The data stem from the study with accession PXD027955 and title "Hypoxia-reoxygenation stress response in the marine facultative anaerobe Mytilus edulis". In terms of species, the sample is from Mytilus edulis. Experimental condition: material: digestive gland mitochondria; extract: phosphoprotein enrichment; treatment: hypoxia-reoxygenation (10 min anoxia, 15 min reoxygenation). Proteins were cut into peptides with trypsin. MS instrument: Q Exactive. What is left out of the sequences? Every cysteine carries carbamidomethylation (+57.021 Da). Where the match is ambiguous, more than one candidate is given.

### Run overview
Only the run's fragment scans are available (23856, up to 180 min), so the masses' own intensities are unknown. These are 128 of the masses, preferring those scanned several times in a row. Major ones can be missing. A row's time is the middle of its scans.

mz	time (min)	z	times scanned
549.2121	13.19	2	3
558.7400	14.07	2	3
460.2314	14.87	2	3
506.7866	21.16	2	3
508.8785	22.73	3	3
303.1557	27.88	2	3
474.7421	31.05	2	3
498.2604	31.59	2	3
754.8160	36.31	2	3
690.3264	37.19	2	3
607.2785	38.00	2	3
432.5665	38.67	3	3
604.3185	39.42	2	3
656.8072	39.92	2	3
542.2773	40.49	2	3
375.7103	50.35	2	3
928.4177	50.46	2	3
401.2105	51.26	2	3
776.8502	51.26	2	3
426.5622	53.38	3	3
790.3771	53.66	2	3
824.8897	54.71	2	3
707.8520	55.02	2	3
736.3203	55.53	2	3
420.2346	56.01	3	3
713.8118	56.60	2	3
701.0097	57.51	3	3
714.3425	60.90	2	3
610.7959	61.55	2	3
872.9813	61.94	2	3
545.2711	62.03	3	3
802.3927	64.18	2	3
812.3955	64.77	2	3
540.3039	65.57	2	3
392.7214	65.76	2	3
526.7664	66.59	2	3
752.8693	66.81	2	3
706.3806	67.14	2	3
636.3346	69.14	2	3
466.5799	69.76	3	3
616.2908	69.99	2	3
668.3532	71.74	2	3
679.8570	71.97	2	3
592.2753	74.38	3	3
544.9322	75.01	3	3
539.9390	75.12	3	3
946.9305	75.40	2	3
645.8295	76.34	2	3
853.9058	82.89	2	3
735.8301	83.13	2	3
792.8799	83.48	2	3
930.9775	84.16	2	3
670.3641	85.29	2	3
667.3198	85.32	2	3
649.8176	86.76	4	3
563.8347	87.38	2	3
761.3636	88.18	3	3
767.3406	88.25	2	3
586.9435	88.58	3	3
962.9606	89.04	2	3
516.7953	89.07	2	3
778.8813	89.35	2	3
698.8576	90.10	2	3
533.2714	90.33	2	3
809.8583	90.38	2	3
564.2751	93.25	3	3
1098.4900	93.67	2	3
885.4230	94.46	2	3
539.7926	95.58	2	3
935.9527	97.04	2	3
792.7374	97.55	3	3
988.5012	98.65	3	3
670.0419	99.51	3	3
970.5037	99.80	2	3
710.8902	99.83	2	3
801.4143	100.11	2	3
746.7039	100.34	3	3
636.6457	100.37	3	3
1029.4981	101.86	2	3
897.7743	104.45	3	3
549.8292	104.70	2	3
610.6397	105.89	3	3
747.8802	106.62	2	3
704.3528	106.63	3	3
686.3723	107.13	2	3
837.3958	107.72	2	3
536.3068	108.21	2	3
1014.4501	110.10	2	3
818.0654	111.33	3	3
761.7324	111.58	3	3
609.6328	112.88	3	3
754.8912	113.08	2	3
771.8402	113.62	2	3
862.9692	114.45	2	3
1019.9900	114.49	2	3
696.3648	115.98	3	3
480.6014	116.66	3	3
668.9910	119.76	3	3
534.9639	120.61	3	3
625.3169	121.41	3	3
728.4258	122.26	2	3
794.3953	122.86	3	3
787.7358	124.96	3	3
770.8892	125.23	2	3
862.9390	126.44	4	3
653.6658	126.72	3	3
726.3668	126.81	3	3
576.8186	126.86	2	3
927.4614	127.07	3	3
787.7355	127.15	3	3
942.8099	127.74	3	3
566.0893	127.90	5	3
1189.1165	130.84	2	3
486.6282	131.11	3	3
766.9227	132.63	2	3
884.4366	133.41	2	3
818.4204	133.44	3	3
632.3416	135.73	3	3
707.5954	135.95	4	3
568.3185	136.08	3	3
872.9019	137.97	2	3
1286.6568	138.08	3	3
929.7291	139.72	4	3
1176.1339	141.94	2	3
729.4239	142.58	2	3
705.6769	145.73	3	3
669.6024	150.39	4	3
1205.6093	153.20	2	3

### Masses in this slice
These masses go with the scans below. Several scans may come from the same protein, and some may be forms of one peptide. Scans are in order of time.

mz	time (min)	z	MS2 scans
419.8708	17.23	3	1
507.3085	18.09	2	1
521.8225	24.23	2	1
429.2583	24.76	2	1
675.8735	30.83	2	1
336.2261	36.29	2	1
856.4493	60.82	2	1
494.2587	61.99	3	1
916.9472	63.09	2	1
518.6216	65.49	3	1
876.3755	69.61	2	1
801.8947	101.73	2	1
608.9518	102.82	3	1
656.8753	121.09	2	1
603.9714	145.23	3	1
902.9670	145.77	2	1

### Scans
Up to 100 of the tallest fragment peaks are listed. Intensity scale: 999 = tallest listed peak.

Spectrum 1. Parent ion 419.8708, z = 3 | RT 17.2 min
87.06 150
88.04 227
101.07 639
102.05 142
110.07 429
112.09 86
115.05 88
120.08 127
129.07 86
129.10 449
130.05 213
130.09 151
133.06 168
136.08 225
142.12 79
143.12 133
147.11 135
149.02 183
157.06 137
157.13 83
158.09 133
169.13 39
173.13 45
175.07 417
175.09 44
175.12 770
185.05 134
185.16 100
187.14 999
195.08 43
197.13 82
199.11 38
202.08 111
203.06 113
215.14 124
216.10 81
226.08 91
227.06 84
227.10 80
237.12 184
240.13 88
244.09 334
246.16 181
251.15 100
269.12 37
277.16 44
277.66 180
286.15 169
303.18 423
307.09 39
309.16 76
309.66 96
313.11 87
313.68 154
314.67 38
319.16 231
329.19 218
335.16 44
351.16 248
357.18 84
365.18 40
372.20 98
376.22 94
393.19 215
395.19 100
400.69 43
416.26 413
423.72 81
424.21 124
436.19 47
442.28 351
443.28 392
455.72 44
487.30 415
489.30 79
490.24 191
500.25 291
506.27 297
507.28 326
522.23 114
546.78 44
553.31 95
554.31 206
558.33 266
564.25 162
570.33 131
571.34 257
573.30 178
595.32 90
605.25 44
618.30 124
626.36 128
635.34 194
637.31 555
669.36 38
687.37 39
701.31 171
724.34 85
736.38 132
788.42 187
Candidate peptides:
  TLDQVHQNM[Oxidation]R (almost certain, 99%)
Peaks accounted for: a2 (187.14), y1 (175.12), immonium Q (101.07), y5-CH4SO (637.31), immonium H (110.07), y4-CH4SO (500.25), y5++ (351.16), y5-CH4SO++ (319.16), immonium D (88.04), y8-CH4SO++ (490.24), y5 (701.31), y4 (564.25), immonium N (87.06), y1-NH3 (158.09), y6-CH4SO (736.38), b2 (215.14), y8++ (522.23), y3-CH4SO (372.20), immonium R-NH3 (112.09), b2-H2O (197.13), y3 (436.19), y6++ (400.69)

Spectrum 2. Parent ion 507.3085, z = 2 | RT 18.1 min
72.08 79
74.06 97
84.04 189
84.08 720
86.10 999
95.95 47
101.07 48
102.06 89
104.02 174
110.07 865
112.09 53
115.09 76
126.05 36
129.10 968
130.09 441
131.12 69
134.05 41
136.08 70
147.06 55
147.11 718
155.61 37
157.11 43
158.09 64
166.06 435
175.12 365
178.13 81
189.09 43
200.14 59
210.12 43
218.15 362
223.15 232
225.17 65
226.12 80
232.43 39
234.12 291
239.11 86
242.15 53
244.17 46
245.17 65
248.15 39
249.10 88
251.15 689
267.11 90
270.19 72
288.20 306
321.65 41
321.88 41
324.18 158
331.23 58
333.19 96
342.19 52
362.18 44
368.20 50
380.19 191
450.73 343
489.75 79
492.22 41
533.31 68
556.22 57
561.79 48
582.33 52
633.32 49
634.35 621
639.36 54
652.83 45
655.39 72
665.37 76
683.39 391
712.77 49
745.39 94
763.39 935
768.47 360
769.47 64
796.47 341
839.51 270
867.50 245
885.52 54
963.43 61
Candidate peptides:
  RIPQSTLAK (almost certain, 99%)
Peaks accounted for: immonium L/I (86.10), y1-H2O (129.10), immonium K-NH3 (84.08), y1 (147.11), y1-NH3 (130.09), b6 (683.39), y2 (218.15), a7 (768.47), b7 (796.47), b8 (867.50), immonium Q-NH3 (84.04), immonium T (74.06), b6-H2O++ (333.19), b6-H2O (665.37), a6 (655.39), b2 (270.19), y2-H2O (200.14), y3 (331.23), immonium R-NH3 (112.09), b5 (582.33), b6++ (342.19), immonium Q (101.07), b4++ (248.15)

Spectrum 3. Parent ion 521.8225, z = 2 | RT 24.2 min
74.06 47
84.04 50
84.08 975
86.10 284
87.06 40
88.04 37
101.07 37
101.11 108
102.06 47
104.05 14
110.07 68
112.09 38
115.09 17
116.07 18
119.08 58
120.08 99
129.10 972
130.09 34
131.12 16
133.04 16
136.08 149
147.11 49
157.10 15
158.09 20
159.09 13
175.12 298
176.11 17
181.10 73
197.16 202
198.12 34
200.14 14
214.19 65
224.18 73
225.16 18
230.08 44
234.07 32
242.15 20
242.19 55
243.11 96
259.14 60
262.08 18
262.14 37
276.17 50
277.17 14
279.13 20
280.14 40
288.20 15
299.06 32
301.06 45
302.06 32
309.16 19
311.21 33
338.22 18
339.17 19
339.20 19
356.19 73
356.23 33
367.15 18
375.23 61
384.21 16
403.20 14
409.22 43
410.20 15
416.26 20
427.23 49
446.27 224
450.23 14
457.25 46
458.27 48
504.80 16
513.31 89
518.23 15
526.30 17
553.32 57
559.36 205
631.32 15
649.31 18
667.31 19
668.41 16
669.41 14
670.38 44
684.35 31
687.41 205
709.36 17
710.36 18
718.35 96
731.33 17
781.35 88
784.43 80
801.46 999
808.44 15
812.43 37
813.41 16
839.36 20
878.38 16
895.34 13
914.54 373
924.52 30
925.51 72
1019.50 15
Candidate peptides:
  KINQLAVTR (almost certain, 99%)
Peaks accounted for: y7 (801.46), immonium K-NH3 (84.08), y8 (914.54), y1 (175.12), immonium L/I (86.10), y4 (446.27), y6 (687.41), y5 (559.36), a1 (101.11), int. NQ (243.11), prec-NH3++ (513.31), y7-NH3 (784.43), b2-H2O (224.18), int. INQ (356.19), a2 (214.19), y3 (375.23), y2-NH3 (259.14), b2 (242.19), immonium Q-NH3 (84.04), y2 (276.17), int. NQLA (427.23), immonium T (74.06), y6-NH3 (670.38), immonium N (87.06), immonium R-NH3 (112.09), immonium Q (101.07), b3 (356.23), int. QL (242.15), y1-NH3 (158.09), b3-NH3 (339.20), b3-H2O (338.22), b2-NH3 (225.16), b6 (668.41), y6-H2O (669.41)

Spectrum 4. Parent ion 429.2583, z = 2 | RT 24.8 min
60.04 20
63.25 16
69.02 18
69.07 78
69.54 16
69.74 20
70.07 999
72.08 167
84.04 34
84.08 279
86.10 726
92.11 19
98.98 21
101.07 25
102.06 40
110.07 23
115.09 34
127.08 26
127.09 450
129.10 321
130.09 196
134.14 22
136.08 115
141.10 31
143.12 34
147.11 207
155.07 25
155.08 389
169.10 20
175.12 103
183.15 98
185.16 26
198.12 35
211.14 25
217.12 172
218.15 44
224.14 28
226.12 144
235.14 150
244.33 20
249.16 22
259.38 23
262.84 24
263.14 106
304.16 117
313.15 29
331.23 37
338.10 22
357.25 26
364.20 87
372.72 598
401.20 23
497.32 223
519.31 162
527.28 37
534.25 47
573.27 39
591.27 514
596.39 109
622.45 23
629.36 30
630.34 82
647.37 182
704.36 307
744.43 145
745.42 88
Compared with scan 2, the neutral mass is about 156.10 Da lighter. Shared peaks include scan 2's y1, y2 and y3. Shifted by that mass: that scan's b6 to 527.28 (b5 here).
Candidate peptides:
  IPQSTLAK (almost certain, 99%)
Peaks accounted for: immonium P (70.07), immonium L/I (86.10), y7++ (372.72), y1-H2O (129.10), immonium K-NH3 (84.08), y1 (147.11), y1-NH3 (130.09), y6 (647.37), y5 (519.31), y7 (744.43), int. PQ (226.12), a2 (183.15), y7-NH3++ (364.20), y6-NH3 (630.34), y2 (218.15), b5 (527.28), y3 (331.23), int. PQ-CO (198.12), immonium Q-NH3 (84.04), y6-H2O (629.36), int. PQS (313.15), b2 (211.14), immonium Q (101.07)

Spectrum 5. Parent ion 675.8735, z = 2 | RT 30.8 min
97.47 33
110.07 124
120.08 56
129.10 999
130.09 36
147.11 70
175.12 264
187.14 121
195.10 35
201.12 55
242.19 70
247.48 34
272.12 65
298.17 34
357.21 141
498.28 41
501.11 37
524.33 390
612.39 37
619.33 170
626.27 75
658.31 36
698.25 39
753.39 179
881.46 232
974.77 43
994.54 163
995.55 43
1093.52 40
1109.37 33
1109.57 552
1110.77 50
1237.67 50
Candidate peptides:
  IKDLQNDHIVR (highly likely, 90%)
Peaks accounted for: y9 (1109.57), y4 (524.33), y1 (175.12), y7 (881.46), y10++ (619.33), y8 (994.54), b3 (357.21), immonium H (110.07), b2 (242.19), y10 (1237.67)

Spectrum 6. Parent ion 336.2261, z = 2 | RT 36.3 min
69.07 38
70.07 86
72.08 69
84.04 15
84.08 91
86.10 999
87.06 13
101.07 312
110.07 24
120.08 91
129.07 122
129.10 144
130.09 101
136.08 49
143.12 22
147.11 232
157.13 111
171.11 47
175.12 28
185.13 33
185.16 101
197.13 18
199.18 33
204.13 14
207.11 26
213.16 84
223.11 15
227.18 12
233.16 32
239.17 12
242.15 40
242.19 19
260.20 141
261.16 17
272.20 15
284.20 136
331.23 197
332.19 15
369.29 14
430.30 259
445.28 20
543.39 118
Candidate peptides:
  GAIVAIK (more likely than not, 75%)
Peaks accounted for: immonium L/I (86.10), a2 (101.07), y4 (430.30), y1 (147.11), y3 (331.23), y1-H2O (129.10), y2 (260.20), int. AIV (284.20), b2 (129.07), y5 (543.39), int. AI-CO (157.13), y1-NH3 (130.09), int. IV-CO (185.16), immonium K-NH3 (84.08), int. IV (213.16), immonium V (72.08), int. VA (171.11), b3 (242.15), int. AI (185.13), int. VA-CO (143.12), y2-H2O (242.19), y5++ (272.20)

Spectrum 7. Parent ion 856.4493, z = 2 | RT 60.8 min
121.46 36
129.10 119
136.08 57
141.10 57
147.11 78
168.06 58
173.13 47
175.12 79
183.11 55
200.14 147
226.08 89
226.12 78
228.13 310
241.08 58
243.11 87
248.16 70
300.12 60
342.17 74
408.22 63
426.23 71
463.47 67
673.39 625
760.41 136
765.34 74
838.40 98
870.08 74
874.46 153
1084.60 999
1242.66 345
Candidate peptides:
  NLNQGTPINSPQLSTK (almost certain, 99%)
Peaks accounted for: y10 (1084.60), y6 (673.39), y12 (1242.66), b2 (228.13), y8 (874.46), a2 (200.14), y7 (760.41), y1-H2O (129.10), int. NQ (243.11), y1 (147.11), int. PQ (226.12), b3 (342.17), int. TPIN (426.23), y2 (248.16)

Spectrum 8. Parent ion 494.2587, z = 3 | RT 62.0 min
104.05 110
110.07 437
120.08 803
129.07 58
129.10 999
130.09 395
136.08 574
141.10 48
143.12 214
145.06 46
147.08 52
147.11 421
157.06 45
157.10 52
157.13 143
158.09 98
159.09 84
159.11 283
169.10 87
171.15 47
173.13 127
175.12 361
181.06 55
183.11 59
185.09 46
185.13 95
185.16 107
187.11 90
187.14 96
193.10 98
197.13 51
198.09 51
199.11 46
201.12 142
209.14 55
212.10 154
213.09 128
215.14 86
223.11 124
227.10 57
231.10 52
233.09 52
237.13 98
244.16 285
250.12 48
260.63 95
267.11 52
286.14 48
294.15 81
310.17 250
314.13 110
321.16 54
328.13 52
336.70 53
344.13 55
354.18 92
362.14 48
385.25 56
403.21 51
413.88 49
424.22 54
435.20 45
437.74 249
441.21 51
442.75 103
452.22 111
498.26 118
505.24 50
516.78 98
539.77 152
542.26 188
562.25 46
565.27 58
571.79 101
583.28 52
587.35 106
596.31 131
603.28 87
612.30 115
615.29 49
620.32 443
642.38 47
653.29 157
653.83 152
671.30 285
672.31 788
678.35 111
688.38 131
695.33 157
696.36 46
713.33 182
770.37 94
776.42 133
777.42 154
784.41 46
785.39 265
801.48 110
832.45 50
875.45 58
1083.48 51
Candidate peptides:
  EKNPNILGYNYR (almost certain, 99%)
Peaks accounted for: y5 (672.31), immonium Y (136.08), y1 (175.12), y6 (785.39), b11++ (653.83), y8-NH3++ (498.26), y3 (452.22), b6-H2O (678.35), y1-NH3 (158.09), b3-H2O (354.18), b5-H2O (565.27), y2-NH3 (321.16), b5 (583.28), y4 (615.29), b6 (696.36), y3-NH3 (435.20)

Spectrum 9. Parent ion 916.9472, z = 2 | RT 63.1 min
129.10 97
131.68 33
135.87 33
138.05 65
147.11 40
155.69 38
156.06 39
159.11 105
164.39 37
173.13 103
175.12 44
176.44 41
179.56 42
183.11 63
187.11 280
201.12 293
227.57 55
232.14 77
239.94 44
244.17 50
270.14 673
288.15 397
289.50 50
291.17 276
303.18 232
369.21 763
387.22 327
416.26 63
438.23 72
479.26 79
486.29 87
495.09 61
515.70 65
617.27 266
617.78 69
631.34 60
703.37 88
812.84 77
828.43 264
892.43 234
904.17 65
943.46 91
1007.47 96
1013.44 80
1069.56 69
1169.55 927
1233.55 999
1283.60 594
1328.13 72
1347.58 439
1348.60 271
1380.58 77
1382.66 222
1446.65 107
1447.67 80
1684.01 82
Candidate peptides:
  SVTVVNPEDNM[Oxidation]NTIAGR (almost certain, 99%)
Peaks accounted for: y11 (1233.55), y11-CH4SO (1169.55), b4-H2O (369.21), b3-H2O (270.14), y12-CH4SO (1283.60), y12 (1347.58), b3 (288.15), b4 (387.22), int. VT (201.12), b2 (187.11), y11++ (617.27), y8-CH4SO (828.43), y8 (892.43), y3 (303.18), y13-CH4SO (1382.66), y13 (1446.65), a2 (159.11), int. VT-CO (173.13), y9-CH4SO (943.46), b5 (486.29), y2 (232.14), y4 (416.26), int. VT-H2O (183.11), y6 (631.34), y1 (175.12)

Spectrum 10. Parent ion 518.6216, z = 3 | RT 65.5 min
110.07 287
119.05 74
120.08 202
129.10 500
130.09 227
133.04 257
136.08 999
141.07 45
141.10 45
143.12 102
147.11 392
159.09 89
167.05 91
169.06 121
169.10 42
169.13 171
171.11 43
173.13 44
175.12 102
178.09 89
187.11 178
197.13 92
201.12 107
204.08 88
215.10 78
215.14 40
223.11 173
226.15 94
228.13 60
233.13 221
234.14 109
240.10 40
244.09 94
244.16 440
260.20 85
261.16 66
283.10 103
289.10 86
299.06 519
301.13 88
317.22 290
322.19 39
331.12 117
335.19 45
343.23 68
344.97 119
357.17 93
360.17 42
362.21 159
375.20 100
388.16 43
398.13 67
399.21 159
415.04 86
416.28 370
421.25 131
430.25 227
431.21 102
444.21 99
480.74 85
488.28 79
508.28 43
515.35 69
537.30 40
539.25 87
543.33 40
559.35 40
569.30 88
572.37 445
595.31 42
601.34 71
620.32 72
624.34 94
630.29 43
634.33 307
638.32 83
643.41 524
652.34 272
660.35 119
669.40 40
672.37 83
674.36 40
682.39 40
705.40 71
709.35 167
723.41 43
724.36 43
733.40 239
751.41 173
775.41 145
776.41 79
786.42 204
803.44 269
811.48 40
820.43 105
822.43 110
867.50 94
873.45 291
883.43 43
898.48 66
Candidate peptides:
  IGIHSGSVCAGVVGLK (almost certain, 99%)
Peaks accounted for: y7 (643.41), y1-H2O (129.10), y6 (572.37), y1 (147.11), y4 (416.28), b7-H2O (634.33), y3 (317.22), immonium H (110.07), b7 (652.34), y8 (803.44), immonium C(cam) (133.04), b8-H2O (733.40), y1-NH3 (130.09), y8-NH3 (786.42), b8 (751.41), b4 (421.25), a2 (143.12), a7 (624.34), int. CAG (289.10), y2 (260.20), y5 (515.35), int. AGV (228.13), b5 (508.28), int. VCAG (388.16), a8 (723.41), b2 (171.11)

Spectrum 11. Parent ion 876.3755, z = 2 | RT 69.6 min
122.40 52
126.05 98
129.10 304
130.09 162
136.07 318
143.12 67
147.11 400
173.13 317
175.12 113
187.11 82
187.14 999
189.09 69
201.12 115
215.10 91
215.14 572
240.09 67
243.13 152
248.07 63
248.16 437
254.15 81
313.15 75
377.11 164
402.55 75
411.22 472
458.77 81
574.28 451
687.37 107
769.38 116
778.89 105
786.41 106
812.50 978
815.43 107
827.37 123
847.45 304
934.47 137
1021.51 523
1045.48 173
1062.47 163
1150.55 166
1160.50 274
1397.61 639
Candidate peptides:
  TINDM[Oxidation]DDDQLYYTK with an M+1 precursor (highly likely, 90%)
  TIN[Deamidated]DM[Oxidation]DDDQLYYTK (less likely, 10%)
Peaks accounted for (first sequence): a2 (187.14), b2 (215.14), y3 (411.22), y4 (574.28), y2 (248.16), y1 (147.11), immonium Y (136.07), y1-H2O (129.10), y9 (1160.50), y8 (1045.48), int. NDM[Oxidation] (377.11), y1-NH3 (130.09), y6 (815.43), y5 (687.37)

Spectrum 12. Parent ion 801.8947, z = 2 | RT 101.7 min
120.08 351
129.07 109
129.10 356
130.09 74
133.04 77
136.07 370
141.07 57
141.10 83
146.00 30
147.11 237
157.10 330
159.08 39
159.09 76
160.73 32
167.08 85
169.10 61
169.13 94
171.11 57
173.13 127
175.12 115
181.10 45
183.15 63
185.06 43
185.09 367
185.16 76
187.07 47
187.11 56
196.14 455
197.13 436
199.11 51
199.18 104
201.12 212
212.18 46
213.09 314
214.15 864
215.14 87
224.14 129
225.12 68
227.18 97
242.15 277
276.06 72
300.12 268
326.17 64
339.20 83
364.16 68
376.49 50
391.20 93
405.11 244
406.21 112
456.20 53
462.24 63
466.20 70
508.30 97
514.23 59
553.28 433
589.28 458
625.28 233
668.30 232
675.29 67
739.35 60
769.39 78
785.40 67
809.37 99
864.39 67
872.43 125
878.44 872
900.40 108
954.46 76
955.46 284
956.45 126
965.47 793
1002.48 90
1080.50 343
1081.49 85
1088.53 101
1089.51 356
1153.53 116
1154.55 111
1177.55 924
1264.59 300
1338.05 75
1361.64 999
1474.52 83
Candidate peptides:
  QLPSPDSPLDFCVK (almost certain, 99%)
Peaks accounted for: y12 (1361.64), y10 (1177.55), y7 (878.44), a2 (214.15), y8 (965.47), y10++ (589.28), y4 (553.28), int. PS (185.09), y1-H2O (129.10), immonium F (120.08), y9 (1080.50), int. PS-CO (157.10), int. PD (213.09), y11 (1264.59), b2 (242.15), int. SPD (300.12), y1 (147.11), int. PDSPLD (625.28), y5 (668.30), b2-H2O (224.14), y3 (406.21), int. PS-H2O (167.08), b3 (339.20), immonium C(cam) (133.04), y1-NH3 (130.09), b2-NH3 (225.12), int. PLD (326.17)

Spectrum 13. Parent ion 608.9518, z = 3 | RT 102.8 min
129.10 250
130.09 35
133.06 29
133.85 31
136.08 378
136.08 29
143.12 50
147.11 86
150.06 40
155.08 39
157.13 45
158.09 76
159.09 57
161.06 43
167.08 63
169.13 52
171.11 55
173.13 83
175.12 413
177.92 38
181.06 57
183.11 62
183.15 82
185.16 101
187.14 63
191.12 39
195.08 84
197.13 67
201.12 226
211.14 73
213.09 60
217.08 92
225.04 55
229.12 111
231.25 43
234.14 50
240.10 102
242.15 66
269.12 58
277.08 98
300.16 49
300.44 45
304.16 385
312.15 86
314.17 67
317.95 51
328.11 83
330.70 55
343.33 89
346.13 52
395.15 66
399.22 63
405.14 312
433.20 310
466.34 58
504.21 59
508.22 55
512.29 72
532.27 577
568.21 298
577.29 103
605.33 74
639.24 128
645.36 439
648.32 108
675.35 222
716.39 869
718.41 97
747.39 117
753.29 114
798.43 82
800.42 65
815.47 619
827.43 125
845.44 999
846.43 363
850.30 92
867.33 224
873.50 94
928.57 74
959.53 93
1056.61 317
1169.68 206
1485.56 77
Candidate peptides:
  M[Oxidation]EQYANNLEALVEER (almost certain, 99%)
Peaks accounted for: y7 (845.44), y6 (716.39), y4 (532.27), y5 (645.36), y1 (175.12), y2 (304.16), immonium Y (136.08), b3 (405.14), y3 (433.20), b4 (568.21), int. VE-CO (201.12), b7 (867.33), b5 (639.24), y7-H2O (827.43), b6 (753.29), int. VE (229.12), b2 (277.08), b7-NH3 (850.30), y1-NH3 (158.09), int. LEA (314.17), b2-CH4SO (213.09), b4-CH4SO (504.21)

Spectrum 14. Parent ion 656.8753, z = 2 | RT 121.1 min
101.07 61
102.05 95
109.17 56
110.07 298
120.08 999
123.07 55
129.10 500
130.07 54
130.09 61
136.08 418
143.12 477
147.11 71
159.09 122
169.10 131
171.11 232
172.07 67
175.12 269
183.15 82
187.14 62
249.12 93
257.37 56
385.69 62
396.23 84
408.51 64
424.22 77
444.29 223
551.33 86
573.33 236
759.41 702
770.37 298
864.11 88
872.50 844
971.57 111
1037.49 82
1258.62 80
Candidate peptides:
  GLGNVLWEAVVR (almost certain, 99%)
Peaks accounted for: y7 (872.50), y6 (759.41), a2 (143.12), y1 (175.12), y5 (573.33), b2 (171.11), y4 (444.29), immonium W (159.09), y8 (971.57), immonium E (102.05), b5-NH3 (424.22), int. GN (172.07)

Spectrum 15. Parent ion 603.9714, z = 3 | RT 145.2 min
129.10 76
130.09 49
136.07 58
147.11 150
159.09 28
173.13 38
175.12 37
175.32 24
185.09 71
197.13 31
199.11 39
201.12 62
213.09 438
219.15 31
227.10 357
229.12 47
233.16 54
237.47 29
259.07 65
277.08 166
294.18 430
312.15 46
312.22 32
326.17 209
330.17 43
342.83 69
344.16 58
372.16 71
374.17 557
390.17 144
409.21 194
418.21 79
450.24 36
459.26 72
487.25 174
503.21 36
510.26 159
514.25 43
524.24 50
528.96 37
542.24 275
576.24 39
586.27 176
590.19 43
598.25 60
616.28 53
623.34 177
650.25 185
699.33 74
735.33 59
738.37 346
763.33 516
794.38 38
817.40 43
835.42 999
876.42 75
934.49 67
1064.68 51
Candidate peptides:
  EM[Oxidation]IPEFIVPDLTDFK (almost certain, 99%)
Peaks accounted for: y7 (835.42), int. PEF (374.17), b6 (763.33), b2-CH4SO (213.09), y2 (294.18), int. PE (227.10), y6 (738.37), int. PDLTD (542.24), b3-CH4SO (326.17), y3 (409.21), y5 (623.34), int. IPEF (487.25), b2 (277.08), y4 (510.26), y1 (147.11), b3 (390.17), y7++ (418.21), y1-H2O (129.10), b7 (876.42), b6-CH4SO (699.33), b3-H2O (372.16), y8 (934.49), b2-H2O (259.07), int. DL-CO (201.12), b5-H2O (598.25), a6 (735.33), y1-NH3 (130.09), int. DL (229.12), int. VPD (312.15), y7-H2O (817.40), int. PE-CO (199.11), int. VP (197.13)

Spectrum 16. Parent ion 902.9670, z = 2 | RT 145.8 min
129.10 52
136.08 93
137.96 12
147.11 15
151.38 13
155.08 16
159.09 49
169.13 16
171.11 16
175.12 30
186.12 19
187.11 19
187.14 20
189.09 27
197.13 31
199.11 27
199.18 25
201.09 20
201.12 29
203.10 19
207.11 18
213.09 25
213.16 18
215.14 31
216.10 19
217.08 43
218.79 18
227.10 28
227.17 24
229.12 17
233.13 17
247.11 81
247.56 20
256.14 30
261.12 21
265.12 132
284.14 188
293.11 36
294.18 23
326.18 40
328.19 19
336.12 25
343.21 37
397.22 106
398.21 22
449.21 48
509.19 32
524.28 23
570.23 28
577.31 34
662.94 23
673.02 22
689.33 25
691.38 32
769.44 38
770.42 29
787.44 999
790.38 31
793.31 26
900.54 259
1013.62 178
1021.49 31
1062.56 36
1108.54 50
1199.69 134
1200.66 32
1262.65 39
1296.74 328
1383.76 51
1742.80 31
Candidate peptides:
  EYESPWLIPISFPAR (almost certain, 99%)
Peaks accounted for: y7 (787.44), y11 (1296.74), y8 (900.54), int. PW (284.14), y9 (1013.62), y10 (1199.69), a2 (265.12), int. PWL (397.22), immonium Y (136.08), y12 (1383.76), immonium W (159.09), int. ES (217.08), y3-NH3 (326.18), y7-H2O (769.44), y3 (343.21), b2 (293.11), y5 (577.31), b4 (509.19), int. PW-CO (256.14), y1 (175.12), y7-NH3 (770.42), int. IS (201.12), int. ES-CO (189.09), int. LI-CO (199.18), int. LI (227.17)

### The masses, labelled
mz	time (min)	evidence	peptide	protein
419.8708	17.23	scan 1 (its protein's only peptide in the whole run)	TLDQVHQNM[Oxidation]R	RGS (A0A8S3UP91) (rests on one peptide)
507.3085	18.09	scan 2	RIPQSTLAK	Vacuolar proton pump subunit B (A0A8S3QEM3)
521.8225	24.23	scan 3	KINQLAVTR	Vacuolar proton pump subunit B (A0A8S3QEM3)
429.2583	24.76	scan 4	IPQSTLAK	Vacuolar proton pump subunit B (A0A8S3QEM3)
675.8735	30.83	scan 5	IKDLQNDHIVR	Guanylate cyclase (A0A8S3TZ56)
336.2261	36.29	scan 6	GAIVAIK (uncertain)	Guanylate cyclase (A0A8S3TZ56), if the peptide is right
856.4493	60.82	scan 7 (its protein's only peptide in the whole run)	NLNQGTPINSPQLSTK	FGD5_6 (A0A8S3SDR0) (rests on one peptide)
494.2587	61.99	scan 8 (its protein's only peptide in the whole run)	EKNPNILGYNYR	SNX8 (A0A8S3VHE9) (rests on one peptide)
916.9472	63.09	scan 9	SVTVVNPEDNM[Oxidation]NTIAGR	procollagen-lysine 5-dioxygenase (A0A8S3T3L8)
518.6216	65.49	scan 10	IGIHSGSVCAGVVGLK	Guanylate cyclase (A0A8S3TZ56)
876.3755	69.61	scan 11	TINDM[Oxidation]DDDQLYYTK with an M+1 precursor	procollagen-lysine 5-dioxygenase (A0A8S3T3L8)
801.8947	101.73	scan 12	QLPSPDSPLDFCVK	FARP2 (A0A8S3SGU1)
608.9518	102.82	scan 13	M[Oxidation]EQYANNLEALVEER	Guanylate cyclase (A0A8S3TZ56)
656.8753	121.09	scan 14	GLGNVLWEAVVR	FARP2 (A0A8S3SGU1)
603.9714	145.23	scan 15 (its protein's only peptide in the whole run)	EM[Oxidation]IPEFIVPDLTDFK	MRPL41 (A0A8S3PQF6) (rests on one peptide)
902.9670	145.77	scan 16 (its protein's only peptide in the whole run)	EYESPWLIPISFPAR	Sodium/calcium exchanger membrane region domain-containing protein (A0A8S3Q3W5) (rests on one peptide)

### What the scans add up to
- Scans 2, 3 and 4: 3 peptides of Vacuolar proton pump subunit B (MEDL_8795, A0A8S3QEM3). These scans cover residues 15-23 and 481-489 of its 511 residues.
- Scans 5, 10 and 13: 3 peptides of Guanylate cyclase (MEDL_48996, A0A8S3TZ56). These scans cover residues 582-592, 820-834 and 973-988 of its 1066 residues. Scan 6 may belong here too.
- Scans 9 and 11: 2 peptides of procollagen-lysine 5-dioxygenase (MEDL_38229, A0A8S3T3L8). These scans cover residues 171-184 and 345-361 of its 891 residues.
- Scans 12 and 14: 2 peptides of FARP2 (MEDL_32697, A0A8S3SGU1). These scans cover residues 24-35 and 68-81 of its 1288 residues.